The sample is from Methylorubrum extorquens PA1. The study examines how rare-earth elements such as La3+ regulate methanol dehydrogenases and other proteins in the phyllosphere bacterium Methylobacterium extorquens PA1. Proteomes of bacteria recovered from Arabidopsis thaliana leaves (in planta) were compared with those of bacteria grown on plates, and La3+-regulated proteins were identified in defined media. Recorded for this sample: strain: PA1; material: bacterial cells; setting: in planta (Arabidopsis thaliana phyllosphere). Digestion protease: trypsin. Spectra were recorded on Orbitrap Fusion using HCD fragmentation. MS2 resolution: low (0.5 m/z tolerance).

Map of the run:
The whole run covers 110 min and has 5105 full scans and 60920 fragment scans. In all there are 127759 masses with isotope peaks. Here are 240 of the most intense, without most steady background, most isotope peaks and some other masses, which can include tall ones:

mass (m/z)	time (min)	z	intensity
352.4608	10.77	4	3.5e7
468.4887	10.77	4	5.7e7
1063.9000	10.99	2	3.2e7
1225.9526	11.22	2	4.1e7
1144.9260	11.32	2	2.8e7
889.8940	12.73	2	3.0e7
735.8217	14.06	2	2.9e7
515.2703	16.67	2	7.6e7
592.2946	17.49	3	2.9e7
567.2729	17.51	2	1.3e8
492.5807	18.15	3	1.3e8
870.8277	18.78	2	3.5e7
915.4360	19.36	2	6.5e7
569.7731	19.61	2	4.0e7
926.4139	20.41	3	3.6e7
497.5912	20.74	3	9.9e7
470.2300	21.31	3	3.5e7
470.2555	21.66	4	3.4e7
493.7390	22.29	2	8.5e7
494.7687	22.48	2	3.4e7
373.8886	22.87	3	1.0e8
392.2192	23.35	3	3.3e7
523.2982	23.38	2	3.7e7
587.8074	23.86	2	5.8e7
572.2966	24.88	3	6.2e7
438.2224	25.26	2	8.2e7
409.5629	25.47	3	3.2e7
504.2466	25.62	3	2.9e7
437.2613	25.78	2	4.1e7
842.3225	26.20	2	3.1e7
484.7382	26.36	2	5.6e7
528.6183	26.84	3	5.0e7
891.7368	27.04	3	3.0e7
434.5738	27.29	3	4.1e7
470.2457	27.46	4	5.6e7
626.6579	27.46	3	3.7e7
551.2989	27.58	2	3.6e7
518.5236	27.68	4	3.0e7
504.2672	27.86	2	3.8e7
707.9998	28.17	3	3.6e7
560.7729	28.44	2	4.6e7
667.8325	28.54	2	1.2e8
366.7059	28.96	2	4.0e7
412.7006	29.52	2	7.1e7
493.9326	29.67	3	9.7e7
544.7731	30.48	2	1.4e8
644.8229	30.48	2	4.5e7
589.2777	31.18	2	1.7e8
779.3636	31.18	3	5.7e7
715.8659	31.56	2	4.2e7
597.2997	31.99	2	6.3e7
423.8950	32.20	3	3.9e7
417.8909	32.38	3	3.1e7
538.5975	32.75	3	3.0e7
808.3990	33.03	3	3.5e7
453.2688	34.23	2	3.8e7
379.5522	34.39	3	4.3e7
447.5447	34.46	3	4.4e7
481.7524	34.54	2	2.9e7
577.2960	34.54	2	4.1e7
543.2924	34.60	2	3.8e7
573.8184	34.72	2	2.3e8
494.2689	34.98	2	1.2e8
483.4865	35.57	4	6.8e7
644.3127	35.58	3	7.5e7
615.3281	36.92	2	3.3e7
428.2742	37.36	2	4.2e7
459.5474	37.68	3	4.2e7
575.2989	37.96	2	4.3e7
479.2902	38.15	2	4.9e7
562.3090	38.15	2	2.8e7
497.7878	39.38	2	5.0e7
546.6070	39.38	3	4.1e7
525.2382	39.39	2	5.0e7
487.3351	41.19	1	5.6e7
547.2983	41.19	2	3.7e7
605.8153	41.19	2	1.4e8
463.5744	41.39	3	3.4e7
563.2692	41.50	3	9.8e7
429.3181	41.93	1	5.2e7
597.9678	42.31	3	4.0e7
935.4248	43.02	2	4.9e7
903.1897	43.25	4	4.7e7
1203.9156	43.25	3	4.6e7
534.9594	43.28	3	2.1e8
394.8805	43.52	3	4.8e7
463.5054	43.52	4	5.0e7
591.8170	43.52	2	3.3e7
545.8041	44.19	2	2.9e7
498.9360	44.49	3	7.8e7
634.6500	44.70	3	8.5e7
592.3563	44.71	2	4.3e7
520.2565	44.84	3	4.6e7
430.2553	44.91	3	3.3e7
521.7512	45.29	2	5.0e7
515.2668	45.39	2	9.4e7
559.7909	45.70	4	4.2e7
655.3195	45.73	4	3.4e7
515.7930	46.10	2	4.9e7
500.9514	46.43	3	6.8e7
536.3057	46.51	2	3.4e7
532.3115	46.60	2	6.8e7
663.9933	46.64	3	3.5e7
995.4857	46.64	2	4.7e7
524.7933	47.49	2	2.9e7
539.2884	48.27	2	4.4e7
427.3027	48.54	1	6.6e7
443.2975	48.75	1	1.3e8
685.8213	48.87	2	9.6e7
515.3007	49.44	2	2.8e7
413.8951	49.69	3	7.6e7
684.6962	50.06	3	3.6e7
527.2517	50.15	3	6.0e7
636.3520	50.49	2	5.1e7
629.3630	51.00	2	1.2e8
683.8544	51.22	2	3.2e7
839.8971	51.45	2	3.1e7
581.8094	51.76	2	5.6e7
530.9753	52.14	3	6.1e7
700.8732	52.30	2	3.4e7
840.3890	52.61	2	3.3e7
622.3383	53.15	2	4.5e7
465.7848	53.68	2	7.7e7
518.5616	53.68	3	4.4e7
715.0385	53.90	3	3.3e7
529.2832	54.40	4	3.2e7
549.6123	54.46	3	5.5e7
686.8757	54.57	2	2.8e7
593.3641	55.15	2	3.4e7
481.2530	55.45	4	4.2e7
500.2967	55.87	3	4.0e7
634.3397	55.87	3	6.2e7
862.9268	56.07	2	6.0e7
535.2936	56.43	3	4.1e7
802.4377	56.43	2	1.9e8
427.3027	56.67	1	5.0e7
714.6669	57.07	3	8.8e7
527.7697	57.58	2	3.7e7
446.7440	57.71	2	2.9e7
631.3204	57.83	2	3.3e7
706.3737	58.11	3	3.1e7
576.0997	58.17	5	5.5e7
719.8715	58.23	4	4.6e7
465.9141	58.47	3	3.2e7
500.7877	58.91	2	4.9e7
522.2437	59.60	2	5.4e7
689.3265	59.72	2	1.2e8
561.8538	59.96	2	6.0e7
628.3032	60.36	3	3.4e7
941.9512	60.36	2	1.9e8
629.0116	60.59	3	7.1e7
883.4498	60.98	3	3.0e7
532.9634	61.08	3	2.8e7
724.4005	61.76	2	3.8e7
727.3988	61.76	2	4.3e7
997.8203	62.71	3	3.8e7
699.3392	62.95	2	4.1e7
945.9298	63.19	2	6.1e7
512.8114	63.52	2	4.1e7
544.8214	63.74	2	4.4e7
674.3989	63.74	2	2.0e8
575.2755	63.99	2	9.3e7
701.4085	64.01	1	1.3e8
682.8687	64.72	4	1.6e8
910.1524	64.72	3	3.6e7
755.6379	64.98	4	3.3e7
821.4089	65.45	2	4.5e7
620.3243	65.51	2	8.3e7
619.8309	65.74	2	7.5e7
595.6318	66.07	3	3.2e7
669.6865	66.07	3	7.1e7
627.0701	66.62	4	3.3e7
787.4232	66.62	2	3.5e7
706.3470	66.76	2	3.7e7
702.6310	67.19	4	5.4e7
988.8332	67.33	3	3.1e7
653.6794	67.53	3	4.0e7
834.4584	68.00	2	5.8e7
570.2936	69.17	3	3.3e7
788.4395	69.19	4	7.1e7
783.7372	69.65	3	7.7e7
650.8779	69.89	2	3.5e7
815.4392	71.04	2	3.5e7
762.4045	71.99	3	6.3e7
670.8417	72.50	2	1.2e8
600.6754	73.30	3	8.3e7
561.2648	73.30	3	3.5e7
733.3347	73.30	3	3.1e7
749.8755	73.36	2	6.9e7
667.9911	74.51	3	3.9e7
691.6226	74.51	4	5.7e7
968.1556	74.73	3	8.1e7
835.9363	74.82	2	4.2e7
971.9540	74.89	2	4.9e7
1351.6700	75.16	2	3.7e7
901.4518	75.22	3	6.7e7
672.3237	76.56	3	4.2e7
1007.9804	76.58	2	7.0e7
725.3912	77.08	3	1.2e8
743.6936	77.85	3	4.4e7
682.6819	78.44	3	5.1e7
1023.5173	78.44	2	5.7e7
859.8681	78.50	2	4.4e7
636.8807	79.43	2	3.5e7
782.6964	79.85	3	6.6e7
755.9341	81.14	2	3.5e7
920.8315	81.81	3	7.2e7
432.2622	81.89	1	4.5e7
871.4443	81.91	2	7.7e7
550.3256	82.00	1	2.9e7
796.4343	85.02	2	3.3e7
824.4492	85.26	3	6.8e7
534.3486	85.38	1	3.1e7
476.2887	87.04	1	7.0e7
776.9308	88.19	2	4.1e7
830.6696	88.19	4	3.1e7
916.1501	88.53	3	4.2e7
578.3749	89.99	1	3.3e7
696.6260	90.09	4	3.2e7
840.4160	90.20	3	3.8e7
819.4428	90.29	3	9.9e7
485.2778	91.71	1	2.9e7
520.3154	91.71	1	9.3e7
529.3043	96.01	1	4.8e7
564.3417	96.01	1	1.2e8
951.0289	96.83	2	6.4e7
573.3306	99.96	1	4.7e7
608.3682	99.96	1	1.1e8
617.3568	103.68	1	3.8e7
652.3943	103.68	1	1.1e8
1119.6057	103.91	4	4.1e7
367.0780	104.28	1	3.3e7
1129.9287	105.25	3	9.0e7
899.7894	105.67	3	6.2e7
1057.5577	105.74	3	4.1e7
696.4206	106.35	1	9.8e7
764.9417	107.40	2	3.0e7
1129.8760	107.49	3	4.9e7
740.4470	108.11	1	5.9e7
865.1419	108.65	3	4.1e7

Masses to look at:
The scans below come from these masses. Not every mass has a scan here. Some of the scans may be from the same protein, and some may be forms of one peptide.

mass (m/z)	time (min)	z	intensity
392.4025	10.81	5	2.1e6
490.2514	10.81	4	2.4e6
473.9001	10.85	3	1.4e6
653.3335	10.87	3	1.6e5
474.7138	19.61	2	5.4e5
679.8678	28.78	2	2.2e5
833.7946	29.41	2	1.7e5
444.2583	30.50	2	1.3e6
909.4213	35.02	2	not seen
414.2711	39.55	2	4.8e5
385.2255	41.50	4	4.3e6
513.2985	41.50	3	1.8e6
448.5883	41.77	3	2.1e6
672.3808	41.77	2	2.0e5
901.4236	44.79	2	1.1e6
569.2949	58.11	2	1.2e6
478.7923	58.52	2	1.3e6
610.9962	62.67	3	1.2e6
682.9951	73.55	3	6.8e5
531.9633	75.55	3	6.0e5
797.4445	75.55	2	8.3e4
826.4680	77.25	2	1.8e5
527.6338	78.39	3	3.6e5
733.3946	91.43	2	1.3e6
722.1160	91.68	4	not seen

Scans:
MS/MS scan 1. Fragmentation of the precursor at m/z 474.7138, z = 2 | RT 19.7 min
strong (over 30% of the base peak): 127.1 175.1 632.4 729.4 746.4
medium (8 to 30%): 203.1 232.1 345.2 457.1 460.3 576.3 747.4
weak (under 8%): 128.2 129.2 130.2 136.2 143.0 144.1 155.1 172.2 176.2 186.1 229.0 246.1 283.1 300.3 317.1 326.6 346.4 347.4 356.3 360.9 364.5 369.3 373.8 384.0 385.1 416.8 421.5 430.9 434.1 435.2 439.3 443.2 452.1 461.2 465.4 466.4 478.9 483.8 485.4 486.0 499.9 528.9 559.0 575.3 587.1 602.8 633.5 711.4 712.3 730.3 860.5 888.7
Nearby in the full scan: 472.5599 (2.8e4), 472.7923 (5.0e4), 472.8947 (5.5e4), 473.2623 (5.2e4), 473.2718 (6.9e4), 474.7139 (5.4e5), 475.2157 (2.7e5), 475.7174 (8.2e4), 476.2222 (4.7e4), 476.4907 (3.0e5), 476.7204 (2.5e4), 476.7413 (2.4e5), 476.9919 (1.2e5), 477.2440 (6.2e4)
Candidates, best first:
1. AMNGDDLGR: confident
Protein: PRC-barrel domain protein (TK0001_2618, A0A2N9AQ00, Methylorubrum extorquens)
Peak labels: y1 or a2 at 175.1, b2 at 203.1, y2 at 232.1, b3 at 317.1, y3 at 345.2, y4-NH3 at 443.2, y4 at 460.3, y5 at 575.3, a6 at 576.3, b6-NH3 at 587.1, y6 at 632.4, y6+i at 633.5, y7-NH3 at 729.4, y7-NH3+i at 730.3, y7 at 746.4, y7+i at 747.4

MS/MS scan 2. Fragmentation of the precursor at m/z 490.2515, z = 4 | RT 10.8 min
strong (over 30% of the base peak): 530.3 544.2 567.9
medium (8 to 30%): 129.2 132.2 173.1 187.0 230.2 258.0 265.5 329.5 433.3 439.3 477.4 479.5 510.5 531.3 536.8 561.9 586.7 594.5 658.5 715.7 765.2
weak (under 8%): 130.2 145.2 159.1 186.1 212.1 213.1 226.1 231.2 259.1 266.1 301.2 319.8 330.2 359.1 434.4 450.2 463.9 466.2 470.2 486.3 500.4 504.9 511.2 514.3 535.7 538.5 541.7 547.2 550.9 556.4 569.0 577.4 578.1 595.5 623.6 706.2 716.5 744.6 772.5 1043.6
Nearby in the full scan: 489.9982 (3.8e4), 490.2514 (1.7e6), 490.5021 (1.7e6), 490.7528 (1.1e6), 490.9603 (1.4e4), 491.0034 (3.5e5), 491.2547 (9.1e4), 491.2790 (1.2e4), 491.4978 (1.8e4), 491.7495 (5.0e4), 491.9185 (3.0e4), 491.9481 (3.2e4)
Candidates, best first:
1. AWATVNKDDGGGKKPGGSGR: confident
Protein: Plasmid stabilization protein (KEC54_17385, A0AAX3WB41, Methylorubrum extorquens)
Peak labels: W immonium at 159.1, a2 at 230.2, b2 at 258.0, b5(2+) or y6(2+) at 265.5, y5 at 433.3, y5+i at 434.4, y14(3+) at 439.3, b14(3+) or y15(3+) at 477.4, y11(2+) at 479.5, y16(3+) at 510.5, y6 at 530.3, y6+i at 531.3, y12(2+) at 536.8, y17(3+) at 544.2, y18(3+) at 567.9, b12(2+) at 586.7, y13(2+) at 594.5, y7 or y14(2+) at 658.5, y15(2+) at 715.7, y16(2+) at 765.2

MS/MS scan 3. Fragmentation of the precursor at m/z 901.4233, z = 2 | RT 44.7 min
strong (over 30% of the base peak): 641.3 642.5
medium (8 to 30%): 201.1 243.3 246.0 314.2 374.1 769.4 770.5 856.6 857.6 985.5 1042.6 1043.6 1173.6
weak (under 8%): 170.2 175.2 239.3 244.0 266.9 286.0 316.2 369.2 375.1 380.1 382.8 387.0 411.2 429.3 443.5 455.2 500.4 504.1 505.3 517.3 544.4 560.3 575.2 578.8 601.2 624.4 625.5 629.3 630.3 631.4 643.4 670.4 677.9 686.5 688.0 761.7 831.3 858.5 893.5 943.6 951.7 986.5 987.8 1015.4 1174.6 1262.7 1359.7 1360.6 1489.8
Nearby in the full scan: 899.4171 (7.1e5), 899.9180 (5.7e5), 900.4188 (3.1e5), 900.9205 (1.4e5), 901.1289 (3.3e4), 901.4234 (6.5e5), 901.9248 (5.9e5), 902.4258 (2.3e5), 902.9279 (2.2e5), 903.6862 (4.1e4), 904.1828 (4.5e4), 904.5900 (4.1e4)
Candidates, best first:
1. AEIEGEMGESQPGLQAR: confident
Protein: Protein RecA (recA, A0A1S1P431, Methylorubrum extorquens)
Peak labels: y1 at 175.2, b2 at 201.1, y2 at 246.0, b3 at 314.2, y3 at 374.1, y3+i at 375.1, b5 at 500.4, y5 at 544.4, a6 at 601.2, y6-NH3 at 624.4, b6 at 629.3, b6+i at 630.3, y6 at 641.3, y6+i at 642.5, y7 at 769.4, y8 at 856.6, y8+i at 857.6, y9 at 985.5, y9+i at 986.5, b10-H2O at 1015.4, y10 at 1042.6, y10+i at 1043.6, y11 at 1173.6, y11+i at 1174.6, y13 at 1359.7, y13+i at 1360.6

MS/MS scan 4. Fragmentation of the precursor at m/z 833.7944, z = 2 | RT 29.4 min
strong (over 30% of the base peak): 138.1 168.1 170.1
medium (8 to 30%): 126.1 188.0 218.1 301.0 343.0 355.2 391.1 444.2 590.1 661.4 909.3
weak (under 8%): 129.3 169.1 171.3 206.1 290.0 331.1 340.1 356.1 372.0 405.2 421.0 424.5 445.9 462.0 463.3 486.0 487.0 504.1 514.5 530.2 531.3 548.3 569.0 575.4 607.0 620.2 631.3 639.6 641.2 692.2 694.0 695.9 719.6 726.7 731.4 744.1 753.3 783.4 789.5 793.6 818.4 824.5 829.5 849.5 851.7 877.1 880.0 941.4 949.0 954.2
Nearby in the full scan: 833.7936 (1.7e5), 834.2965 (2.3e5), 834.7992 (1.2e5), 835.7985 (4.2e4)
Candidates, best first: unidentified

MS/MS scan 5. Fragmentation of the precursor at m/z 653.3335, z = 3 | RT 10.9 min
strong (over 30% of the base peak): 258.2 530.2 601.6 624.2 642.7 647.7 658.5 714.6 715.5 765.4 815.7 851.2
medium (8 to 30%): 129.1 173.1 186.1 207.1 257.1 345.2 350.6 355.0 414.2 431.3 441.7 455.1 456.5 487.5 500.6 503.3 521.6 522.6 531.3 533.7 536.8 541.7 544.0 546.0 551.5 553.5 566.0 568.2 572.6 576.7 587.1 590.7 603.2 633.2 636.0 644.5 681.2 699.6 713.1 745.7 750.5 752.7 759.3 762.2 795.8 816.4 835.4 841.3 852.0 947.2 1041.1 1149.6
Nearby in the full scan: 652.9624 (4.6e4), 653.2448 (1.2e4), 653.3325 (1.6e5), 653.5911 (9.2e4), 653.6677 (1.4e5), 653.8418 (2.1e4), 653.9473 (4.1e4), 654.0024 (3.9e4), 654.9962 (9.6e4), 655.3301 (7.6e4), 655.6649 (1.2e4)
Same neutral mass as scan 2, in a different charge state and at about the same time. The peaks in common include scan 2's b2, b12(2+) and y12(2+).
Candidates, best first:
1. AWATVNKDDGGGKKPGGSGR: probable
Protein: Plasmid stabilization protein (KEC54_17385, A0AAX3WB41, Methylorubrum extorquens)
Peak labels: b2 at 258.2, y6 or b10(2+) at 530.2, y12(2+) at 536.8, b18(3+) at 576.7, b12(2+) at 587.1, prec-H2O(3+) at 647.7, y7 or y14(2+) at 658.5, y17(2+) at 815.7, y18(2+) at 851.2

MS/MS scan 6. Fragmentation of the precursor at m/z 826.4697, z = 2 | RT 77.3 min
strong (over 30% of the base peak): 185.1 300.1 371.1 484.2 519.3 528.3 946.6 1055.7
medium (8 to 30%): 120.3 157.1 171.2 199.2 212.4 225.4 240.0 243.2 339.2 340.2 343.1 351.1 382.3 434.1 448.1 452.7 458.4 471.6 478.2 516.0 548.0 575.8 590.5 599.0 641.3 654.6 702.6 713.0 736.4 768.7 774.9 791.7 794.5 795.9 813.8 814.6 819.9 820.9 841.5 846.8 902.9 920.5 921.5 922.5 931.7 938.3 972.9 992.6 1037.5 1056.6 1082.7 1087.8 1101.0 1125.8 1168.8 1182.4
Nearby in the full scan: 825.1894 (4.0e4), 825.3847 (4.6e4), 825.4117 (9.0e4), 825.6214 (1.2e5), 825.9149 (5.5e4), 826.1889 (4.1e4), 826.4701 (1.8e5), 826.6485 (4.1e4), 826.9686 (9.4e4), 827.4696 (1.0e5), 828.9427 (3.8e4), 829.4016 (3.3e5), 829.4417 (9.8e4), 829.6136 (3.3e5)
Candidates, best first:
1. AILGELPTDAGAVSLPK: likely
Protein: Putative ABC transporter putative ATPase, duplicated ATPase domains (TK0001_1170, A0A2N9AKJ5, Methylorubrum extorquens), if the peptide is right
Peak labels: a2 at 157.1, b2 at 185.1, y3-H2O at 339.2, b5 at 484.2, y11-H2O(2+) at 519.3, y11(2+) at 528.3, y11-H2O at 1037.5, y11 at 1055.7, y11+i at 1056.6

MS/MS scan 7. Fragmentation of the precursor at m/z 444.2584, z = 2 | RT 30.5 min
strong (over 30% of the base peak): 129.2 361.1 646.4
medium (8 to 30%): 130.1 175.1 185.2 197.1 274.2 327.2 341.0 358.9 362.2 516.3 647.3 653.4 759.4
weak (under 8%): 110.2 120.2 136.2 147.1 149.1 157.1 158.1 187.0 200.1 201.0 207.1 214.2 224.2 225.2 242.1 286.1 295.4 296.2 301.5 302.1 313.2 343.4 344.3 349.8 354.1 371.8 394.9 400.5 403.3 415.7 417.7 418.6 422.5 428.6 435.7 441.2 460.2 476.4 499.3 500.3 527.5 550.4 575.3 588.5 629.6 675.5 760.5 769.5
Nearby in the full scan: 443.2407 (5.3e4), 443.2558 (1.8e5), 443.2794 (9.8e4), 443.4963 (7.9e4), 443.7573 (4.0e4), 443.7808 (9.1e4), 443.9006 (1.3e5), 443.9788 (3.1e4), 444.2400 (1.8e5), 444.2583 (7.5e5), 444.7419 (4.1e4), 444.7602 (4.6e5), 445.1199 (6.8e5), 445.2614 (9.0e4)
Candidates, best first:
1. KIAVDWR: confident
Protein: PRC-barrel domain protein (TK0001_2618, A0A2N9AQ00, Methylorubrum extorquens)
Peak labels: y1-H2O at 157.1, y1-NH3 at 158.1, y1 at 175.1, a2 at 214.2, b2-H2O at 224.2, b2-NH3 at 225.2, b2 at 242.1, b3-NH3 at 296.2, b3 at 313.2, y2 at 361.1, y2+i at 362.2, a5 at 499.3, y4 at 575.3, y5 at 646.4, y5+i at 647.3, y6 at 759.4, y6+i at 760.5

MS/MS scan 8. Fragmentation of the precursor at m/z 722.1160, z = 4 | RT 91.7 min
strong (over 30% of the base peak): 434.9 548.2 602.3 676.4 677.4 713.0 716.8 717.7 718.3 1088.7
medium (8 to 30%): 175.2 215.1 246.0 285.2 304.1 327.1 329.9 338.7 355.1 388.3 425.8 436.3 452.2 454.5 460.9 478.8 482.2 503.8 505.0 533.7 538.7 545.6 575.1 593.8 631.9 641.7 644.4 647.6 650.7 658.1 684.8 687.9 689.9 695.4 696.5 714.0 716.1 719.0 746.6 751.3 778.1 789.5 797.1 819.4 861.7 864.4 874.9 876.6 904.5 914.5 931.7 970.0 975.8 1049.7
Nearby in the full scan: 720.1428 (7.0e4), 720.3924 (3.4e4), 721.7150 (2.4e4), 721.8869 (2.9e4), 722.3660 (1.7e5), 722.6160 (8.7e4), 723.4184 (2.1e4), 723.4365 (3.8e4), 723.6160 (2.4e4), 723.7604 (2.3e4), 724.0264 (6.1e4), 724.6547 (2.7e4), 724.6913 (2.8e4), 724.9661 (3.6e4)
Candidates, best first: no reliable match

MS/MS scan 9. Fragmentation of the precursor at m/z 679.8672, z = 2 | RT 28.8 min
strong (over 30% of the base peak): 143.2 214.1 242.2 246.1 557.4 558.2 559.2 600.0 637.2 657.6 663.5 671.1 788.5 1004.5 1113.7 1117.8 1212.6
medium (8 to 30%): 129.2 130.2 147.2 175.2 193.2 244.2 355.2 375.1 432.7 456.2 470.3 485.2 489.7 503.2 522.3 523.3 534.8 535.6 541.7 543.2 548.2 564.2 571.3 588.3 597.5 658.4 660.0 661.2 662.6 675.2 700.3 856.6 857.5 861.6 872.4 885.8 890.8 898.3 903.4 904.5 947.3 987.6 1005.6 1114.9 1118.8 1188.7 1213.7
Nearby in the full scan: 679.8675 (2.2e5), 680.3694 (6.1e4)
Candidates, best first: not identified

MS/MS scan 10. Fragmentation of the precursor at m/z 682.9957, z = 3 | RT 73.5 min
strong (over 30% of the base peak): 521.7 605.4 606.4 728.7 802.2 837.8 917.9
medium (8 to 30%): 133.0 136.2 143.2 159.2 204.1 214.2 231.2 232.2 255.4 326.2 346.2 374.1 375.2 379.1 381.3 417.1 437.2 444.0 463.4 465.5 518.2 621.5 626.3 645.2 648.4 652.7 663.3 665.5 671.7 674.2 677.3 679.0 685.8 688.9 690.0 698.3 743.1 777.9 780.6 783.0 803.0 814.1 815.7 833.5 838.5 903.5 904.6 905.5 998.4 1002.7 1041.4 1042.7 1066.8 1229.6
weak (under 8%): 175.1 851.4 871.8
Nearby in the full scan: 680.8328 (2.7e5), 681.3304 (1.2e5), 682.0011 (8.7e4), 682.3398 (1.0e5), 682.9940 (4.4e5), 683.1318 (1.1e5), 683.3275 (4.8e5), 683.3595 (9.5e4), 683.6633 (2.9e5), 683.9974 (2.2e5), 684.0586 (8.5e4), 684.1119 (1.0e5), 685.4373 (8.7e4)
Candidates, best first:
1. GGVC(+57.02)AFVDAEHALDPVYAR: confident
Protein: Protein RecA (recA, A0A1S1P431, Methylorubrum extorquens)
Peak labels: Y immonium at 136.2, y1 at 175.1, b3 at 214.2, a4 or b7(2+) at 346.2, b4 at 374.1, y9(2+) at 521.7, y5 at 605.4, y5+i at 606.4, y11(2+) at 621.5, y17(3+) at 645.2, prec-H2O(3+) at 677.3, y12(2+) at 679.0, y13(2+) at 728.7, y14(2+) at 802.2, y7 at 833.5, y15(2+) at 837.8, y8 at 904.6, y8+i at 905.5, y16(2+) at 917.9, y9 at 1041.4

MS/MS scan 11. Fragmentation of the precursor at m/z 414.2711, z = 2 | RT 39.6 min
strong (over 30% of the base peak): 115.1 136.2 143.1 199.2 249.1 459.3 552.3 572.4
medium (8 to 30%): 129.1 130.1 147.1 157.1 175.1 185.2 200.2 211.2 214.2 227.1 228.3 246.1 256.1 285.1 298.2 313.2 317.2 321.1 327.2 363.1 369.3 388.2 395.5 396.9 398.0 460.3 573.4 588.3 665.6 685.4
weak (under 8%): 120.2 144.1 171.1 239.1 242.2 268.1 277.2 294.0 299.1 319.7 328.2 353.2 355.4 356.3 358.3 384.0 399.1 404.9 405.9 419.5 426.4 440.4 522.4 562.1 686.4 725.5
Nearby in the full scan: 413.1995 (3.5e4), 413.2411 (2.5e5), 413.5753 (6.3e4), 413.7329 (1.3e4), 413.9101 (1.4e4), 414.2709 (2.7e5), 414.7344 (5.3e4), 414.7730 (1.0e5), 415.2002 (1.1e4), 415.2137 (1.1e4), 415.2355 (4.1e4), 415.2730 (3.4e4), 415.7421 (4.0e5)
Candidates, best first:
1. AALLAAAVK: confident
Protein: Uncharacterized protein (KEC54_15680, A0AAX3W957, Methylorubrum extorquens)
Peak labels: a2 at 115.1, y1-H2O at 129.1, b2 at 143.1, y1 at 147.1, y2 at 246.1, b3 at 256.1, y3 at 317.2, b4 at 369.3, y4 at 388.2, y5 at 459.3, y5+i at 460.3, y6 at 572.4, y6+i at 573.4, y7 at 685.4, y7+i at 686.4

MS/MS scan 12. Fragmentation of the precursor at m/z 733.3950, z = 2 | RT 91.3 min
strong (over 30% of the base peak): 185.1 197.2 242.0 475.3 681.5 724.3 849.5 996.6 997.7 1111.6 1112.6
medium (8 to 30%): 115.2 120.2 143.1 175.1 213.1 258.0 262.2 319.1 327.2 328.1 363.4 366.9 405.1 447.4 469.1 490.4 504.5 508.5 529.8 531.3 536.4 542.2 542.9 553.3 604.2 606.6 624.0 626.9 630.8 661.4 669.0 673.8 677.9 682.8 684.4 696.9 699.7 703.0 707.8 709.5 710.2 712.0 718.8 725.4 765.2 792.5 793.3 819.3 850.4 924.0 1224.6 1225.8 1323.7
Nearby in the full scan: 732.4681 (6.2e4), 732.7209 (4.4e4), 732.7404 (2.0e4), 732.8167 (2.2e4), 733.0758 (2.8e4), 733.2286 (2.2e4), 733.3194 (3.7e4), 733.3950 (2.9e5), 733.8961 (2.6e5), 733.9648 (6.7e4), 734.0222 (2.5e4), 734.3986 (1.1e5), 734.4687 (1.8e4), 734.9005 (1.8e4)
Candidates, best first:
1. AAVIDFGGFLGVGSR: confident
Protein: PRC-barrel domain protein (TK0001_2618, A0A2N9AQ00, Methylorubrum extorquens)
Peak labels: a2 at 115.2, F immonium at 120.2, b2 at 143.1, y1 at 175.1, b3 at 242.0, y2 at 262.2, y3 at 319.1, y5 at 475.3, prec-H2O(2+) at 724.3, y8 at 792.5, y8+i at 793.3, y9 at 849.5, y9+i at 850.4, y10 at 996.6, y10+i at 997.7, y11 at 1111.6, y11+i at 1112.6, y12 at 1224.6, y12+i at 1225.8, y13 at 1323.7

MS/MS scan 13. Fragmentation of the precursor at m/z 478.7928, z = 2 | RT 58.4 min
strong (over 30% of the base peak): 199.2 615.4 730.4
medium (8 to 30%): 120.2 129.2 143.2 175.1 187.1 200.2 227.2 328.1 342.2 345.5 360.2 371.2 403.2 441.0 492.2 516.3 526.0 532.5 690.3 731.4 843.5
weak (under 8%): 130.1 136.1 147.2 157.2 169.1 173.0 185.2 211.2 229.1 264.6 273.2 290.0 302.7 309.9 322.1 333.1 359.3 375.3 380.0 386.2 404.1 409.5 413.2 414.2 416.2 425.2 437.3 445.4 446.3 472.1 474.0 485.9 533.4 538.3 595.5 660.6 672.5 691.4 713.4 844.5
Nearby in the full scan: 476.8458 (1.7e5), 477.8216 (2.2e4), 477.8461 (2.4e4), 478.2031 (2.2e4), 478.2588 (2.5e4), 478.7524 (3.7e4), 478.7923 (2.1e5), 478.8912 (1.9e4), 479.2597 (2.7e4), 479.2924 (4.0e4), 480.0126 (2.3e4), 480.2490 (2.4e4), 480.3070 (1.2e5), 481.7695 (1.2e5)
Candidates, best first:
1. IIDVIIDR: confident
Protein: PRC-barrel domain protein (TK0001_2618, A0A2N9AQ00, Methylorubrum extorquens)
Peak labels: y1-H2O at 157.2, y1 at 175.1, a2 at 199.2, b2 at 227.2, y2-NH3 at 273.2, b3 at 342.2, y3-NH3 at 386.2, y3 at 403.2, y3+i at 404.1, y4 at 516.3, y5 at 615.4, y6-NH3 at 713.4, y6 at 730.4, y6+i at 731.4, y7 at 843.5, y7+i at 844.5

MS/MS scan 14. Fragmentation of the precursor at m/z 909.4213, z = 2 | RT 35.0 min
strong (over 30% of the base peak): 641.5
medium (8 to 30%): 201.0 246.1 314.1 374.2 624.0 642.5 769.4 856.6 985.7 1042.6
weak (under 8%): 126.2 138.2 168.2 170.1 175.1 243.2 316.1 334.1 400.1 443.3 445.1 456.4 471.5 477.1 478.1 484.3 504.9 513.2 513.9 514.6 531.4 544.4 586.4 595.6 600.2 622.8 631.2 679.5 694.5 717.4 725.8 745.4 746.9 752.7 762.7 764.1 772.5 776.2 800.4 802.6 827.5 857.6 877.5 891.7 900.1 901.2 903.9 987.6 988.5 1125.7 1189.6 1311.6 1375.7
Against scan 3, the neutral mass is about 16.00 Da heavier. The peaks in common include that scan's y2, y3, y5, y6, y7, y8, y9 and y10. Shifted by that mass: scan 3's y11 to 1189.6, y13 to 1375.7.
Candidates, best first:
1. AEIEGEM(+15.99)GESQPGLQAR: confident
Protein: Protein RecA (recA, A0A1S1P431, Methylorubrum extorquens)
Peak labels: y1 at 175.1, b2 at 201.0, y2 at 246.1, b3 at 314.1, y3 at 374.2, b4 at 443.3, y5 at 544.4, y6 at 641.5, y6+i at 642.5, y7 at 769.4, b7 at 776.2, y8 at 856.6, y8+i at 857.6, y9 at 985.7, y10 at 1042.6, y11 at 1189.6, y13 at 1375.7

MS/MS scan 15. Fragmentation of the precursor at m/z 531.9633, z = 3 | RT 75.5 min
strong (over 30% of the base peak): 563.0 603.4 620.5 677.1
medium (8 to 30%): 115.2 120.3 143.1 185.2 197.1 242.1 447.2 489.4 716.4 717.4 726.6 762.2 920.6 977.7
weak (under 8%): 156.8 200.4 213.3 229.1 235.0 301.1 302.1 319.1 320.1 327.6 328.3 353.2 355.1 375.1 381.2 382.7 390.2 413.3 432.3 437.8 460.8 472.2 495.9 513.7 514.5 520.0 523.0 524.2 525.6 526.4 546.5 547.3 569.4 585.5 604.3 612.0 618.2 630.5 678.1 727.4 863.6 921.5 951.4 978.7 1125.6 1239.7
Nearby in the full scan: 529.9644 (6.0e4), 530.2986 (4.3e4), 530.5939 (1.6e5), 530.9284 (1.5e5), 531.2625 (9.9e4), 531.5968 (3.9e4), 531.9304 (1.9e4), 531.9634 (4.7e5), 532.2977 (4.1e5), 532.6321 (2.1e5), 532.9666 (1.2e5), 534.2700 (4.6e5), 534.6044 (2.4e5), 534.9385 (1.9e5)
Against scan 12, the neutral mass is about 128.09 Da heavier. The peaks in common include scan 12's b2 and b3. Shifted by that mass: that scan's y2 to 390.2 (y3 here), y3 to 447.2 (y4 here), y5 to 603.4 (y6 here), y8 to 920.6 (y9 here), y9 to 977.7 (y10 here).
Candidates, best first:
1. AAVIDFGGFLGVGSRK: confident
Protein: PRC-barrel domain protein (TK0001_2618, A0A2N9AQ00, Methylorubrum extorquens)
Peak labels: a2 at 115.2, F immonium at 120.3, b2 at 143.1, b3 at 242.1, b4 at 355.1, y3 at 390.2, y8(2+) at 432.3, y4 at 447.2, y9(2+) at 460.8, y10(2+) at 489.4, y5 at 546.5, y11(2+) at 563.0, y6 at 603.4, y6+i at 604.3, y12(2+) at 620.5, y13(2+) at 677.1, y7 at 716.4, y7+i at 717.4, y14(2+) at 726.6, y15(2+) at 762.2, y8 at 863.6, y9 at 920.6, y9+i at 921.5, y10 at 977.7, y10+i at 978.7, y12 at 1239.7

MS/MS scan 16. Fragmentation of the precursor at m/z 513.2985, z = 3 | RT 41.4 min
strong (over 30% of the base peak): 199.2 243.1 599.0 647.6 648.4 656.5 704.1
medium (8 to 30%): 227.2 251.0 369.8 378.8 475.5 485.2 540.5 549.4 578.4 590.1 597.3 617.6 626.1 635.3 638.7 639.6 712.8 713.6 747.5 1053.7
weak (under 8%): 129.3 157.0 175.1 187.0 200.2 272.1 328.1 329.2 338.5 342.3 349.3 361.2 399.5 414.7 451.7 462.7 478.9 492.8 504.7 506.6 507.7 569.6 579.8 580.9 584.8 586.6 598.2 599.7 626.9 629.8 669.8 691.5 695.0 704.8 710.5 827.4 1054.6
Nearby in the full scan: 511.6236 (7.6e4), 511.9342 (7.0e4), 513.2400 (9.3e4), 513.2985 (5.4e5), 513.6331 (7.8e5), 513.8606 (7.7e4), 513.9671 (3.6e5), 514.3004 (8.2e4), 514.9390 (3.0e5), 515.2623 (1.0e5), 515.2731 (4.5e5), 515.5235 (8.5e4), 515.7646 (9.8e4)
Relative to scan 13, the neutral mass is about 581.30 Da heavier. Shared peaks include that scan's b2, b3 and y1.
Candidates, best first:
1. IIDVIIDRDGRPR: confident
Protein: PRC-barrel domain protein (TK0001_2618, A0A2N9AQ00, Methylorubrum extorquens)
Peak labels: y1 at 175.1, a2 at 199.2, b2 at 227.2, y4(2+) at 243.1, y2 at 272.1, b3 at 342.3, y6-H2O(2+) at 369.8, y6(2+) at 378.8, y4 at 485.2, y8(2+) at 492.8, y9-H2O(2+) at 540.5, y9(2+) at 549.4, y10-H2O(2+) at 590.1, y10(2+) at 599.0, y11-H2O(2+) at 647.6, y11(2+) at 656.5, y12-H2O(2+) at 704.1, y12(2+) at 712.8, b9 at 1053.7, b9+i at 1054.6

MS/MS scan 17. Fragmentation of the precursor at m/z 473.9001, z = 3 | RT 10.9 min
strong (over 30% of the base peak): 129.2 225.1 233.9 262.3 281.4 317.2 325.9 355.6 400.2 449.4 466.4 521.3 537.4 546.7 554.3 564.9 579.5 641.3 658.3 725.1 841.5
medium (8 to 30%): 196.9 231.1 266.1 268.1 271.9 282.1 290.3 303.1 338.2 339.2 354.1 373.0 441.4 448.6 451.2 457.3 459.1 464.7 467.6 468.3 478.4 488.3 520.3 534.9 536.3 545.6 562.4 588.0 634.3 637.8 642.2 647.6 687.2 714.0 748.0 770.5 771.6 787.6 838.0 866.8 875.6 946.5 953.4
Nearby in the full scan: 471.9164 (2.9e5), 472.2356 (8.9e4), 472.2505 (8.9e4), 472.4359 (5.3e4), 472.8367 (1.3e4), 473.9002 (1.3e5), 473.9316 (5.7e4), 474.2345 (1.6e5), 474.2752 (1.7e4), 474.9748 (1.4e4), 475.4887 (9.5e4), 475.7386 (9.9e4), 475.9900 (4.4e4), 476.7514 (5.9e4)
Candidates, best first:
1. KAEHIAESYESR: confident
Protein: Plasmid stabilization protein (KEC54_17385, A0AAX3WB41, Methylorubrum extorquens)
Peak labels: b4(2+) at 233.9, y2 at 262.3, b5(2+) at 290.3, b6(2+) at 325.9, b4-NH3 at 449.4, b4 at 466.4, b4+i at 467.6, y9(2+) at 546.7, y4 at 554.3, b5-NH3 at 562.4, b5 at 579.5, y5 at 641.3, y5+i at 642.2, y6 at 770.5, y7 at 841.5

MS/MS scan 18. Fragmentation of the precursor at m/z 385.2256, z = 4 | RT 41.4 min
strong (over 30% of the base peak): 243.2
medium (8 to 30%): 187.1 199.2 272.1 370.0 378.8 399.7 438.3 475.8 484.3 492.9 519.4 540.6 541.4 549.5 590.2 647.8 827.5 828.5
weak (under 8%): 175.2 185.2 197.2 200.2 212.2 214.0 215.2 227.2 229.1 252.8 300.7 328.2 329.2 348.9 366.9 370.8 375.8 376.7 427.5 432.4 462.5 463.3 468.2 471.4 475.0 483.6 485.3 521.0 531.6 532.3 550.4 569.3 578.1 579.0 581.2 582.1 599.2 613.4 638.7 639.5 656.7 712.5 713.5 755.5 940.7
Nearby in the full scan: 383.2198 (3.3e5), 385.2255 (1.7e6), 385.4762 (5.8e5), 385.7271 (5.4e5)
Same neutral mass as scan 16, in a different charge state and at about the same time. Shared peaks include scan 16's b2, y1, y2, y4(2+), y6(2+), y8(2+) and y9(2+).
Candidates, best first:
1. IIDVIIDRDGRPR: confident
Protein: PRC-barrel domain protein (TK0001_2618, A0A2N9AQ00, Methylorubrum extorquens)
Peak labels: y1 at 175.2, a2 at 199.2, b2 at 227.2, y4(2+) at 243.2, y2 at 272.1, y6(2+) at 378.8, y10(3+) at 399.7, y11(3+) at 438.3, y12(3+) at 475.8, y8(2+) at 492.9, y9-H2O(2+) at 540.6, y9(2+) at 549.5, y10-H2O(2+) or y10-NH3(2+) at 590.2

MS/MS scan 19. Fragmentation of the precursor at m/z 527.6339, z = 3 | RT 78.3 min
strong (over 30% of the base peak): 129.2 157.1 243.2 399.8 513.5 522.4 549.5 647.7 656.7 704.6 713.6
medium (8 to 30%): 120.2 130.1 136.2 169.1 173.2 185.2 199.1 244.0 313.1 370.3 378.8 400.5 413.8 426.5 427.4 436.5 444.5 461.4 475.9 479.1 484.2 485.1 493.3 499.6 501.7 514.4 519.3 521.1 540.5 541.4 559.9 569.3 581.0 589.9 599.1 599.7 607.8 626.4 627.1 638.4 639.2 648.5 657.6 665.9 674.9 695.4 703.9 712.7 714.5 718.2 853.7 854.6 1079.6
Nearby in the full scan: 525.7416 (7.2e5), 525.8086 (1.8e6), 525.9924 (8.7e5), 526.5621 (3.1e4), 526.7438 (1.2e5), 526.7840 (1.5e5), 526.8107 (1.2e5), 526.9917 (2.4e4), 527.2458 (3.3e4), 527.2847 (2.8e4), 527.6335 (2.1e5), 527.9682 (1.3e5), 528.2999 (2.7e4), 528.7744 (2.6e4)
Relative to scan 16, the neutral mass is about 43.01 Da heavier. Recurring here: that scan's y4(2+), y6(2+), y9(2+), y10(2+) and y11(2+).
Candidates, best first:
1. (+43.01)-IIDVIIDRDGRPR: probable
Protein: PRC-barrel domain protein (TK0001_2618, A0A2N9AQ00, Methylorubrum extorquens)
Peak labels: a1 at 129.2, b1 at 157.1, y4(2+) at 243.2, y6(2+) at 378.8, y10(3+) at 399.8, y7(2+) at 436.5, y12(3+) at 475.9, y9(2+) at 549.5, y10(2+) at 599.1, y11(2+) at 656.7, b12(2+) or y12-H2O(2+) at 703.9

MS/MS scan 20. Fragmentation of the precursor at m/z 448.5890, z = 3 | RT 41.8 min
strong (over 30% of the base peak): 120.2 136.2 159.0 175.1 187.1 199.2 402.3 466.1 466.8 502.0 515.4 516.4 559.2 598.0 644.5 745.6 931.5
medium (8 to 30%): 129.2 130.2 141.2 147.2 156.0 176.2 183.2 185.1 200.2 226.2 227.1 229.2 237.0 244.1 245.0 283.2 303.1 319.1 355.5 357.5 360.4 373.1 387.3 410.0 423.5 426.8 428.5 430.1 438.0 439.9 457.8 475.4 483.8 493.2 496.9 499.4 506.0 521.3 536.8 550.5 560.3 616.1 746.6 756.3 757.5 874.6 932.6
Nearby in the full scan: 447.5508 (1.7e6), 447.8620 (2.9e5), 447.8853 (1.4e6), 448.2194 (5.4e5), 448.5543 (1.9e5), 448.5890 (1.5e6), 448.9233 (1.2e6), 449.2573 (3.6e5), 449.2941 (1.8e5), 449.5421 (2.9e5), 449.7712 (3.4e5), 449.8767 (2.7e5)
Candidates, best first:
1. LLDAGETELVKR: confident
Protein: Uncharacterized protein (KEC54_15680, A0AAX3W957, Methylorubrum extorquens)
Peak labels: y1 at 175.1, a2 at 199.2, b2 at 227.1, y2 at 303.1, y3 at 402.3, y7(2+) at 438.0, y8(2+) at 466.1, y9(2+) at 502.0, y4 at 515.4, b10(2+) at 521.3, y10(2+) at 559.2, y11(2+) at 616.1, y5 at 644.5, y6 at 745.6, y6+i at 746.6, y7 at 874.6, y8 at 931.5, y8+i at 932.6

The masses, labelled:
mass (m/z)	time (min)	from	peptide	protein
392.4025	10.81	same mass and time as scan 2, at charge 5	AWATVNKDDGGGKKPGGSGR	Plasmid stabilization protein (A0AAX3WB41)
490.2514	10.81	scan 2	AWATVNKDDGGGKKPGGSGR	Plasmid stabilization protein (A0AAX3WB41)
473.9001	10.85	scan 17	KAEHIAESYESR	Plasmid stabilization protein (A0AAX3WB41)
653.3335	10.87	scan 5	AWATVNKDDGGGKKPGGSGR	Plasmid stabilization protein (A0AAX3WB41)
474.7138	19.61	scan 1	AMNGDDLGR	PRC-barrel domain protein (A0A2N9AQ00)
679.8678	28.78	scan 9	unknown	-
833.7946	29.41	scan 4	unknown	-
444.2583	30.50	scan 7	KIAVDWR	PRC-barrel domain protein (A0A2N9AQ00)
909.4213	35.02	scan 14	AEIEGEM(+15.99)GESQPGLQAR	recA
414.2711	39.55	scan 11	AALLAAAVK	Uncharacterized protein (A0AAX3W957)
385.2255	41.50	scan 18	IIDVIIDRDGRPR	PRC-barrel domain protein (A0A2N9AQ00)
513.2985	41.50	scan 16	IIDVIIDRDGRPR	PRC-barrel domain protein (A0A2N9AQ00)
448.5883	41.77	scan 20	LLDAGETELVKR	Uncharacterized protein (A0AAX3W957)
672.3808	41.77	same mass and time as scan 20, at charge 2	LLDAGETELVKR	Uncharacterized protein (A0AAX3W957)
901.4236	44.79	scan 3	AEIEGEMGESQPGLQAR	recA
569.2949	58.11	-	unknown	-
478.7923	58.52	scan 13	IIDVIIDR	PRC-barrel domain protein (A0A2N9AQ00)
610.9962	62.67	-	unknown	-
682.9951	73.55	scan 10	GGVC(+57.02)AFVDAEHALDPVYAR	recA
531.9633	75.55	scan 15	AAVIDFGGFLGVGSRK	PRC-barrel domain protein (A0A2N9AQ00)
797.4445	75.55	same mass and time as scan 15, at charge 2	AAVIDFGGFLGVGSRK	PRC-barrel domain protein (A0A2N9AQ00)
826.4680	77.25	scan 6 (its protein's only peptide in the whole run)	AILGELPTDAGAVSLPK (uncertain)	Putative ABC transporter putative ATPase, duplicated ATPase domains (A0A2N9AKJ5), if the peptide is right (rests on one peptide)
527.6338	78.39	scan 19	(+43.01)-IIDVIIDRDGRPR	PRC-barrel domain protein (A0A2N9AQ00)
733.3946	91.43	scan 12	AAVIDFGGFLGVGSR	PRC-barrel domain protein (A0A2N9AQ00)
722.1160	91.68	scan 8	unknown	-

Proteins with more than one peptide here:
- Scans 1, 7, 12, 13, 15, 16, 18 and 19: 6 peptides of PRC-barrel domain protein (TK0001_2618, A0A2N9AQ00, Methylorubrum extorquens). These scans cover residues 124-167 of its 265 residues.
- Scans 2, 5 and 17: 2 peptides of Plasmid stabilization protein (KEC54_17385, A0AAX3WB41, Methylorubrum extorquens). These scans cover residues 16-27 and 38-57 of its 105 residues.
- Scans 3, 10 and 14: 2 peptides of Protein RecA (recA, A0A1S1P431, Methylorubrum extorquens). These scans cover residues 103-121 and 169-185 of its 366 residues.
- Scans 11 and 20: 2 peptides of Uncharacterized protein (KEC54_15680, A0AAX3W957, Methylorubrum extorquens). These scans cover residues 11-22 and 83-91 of its 170 residues.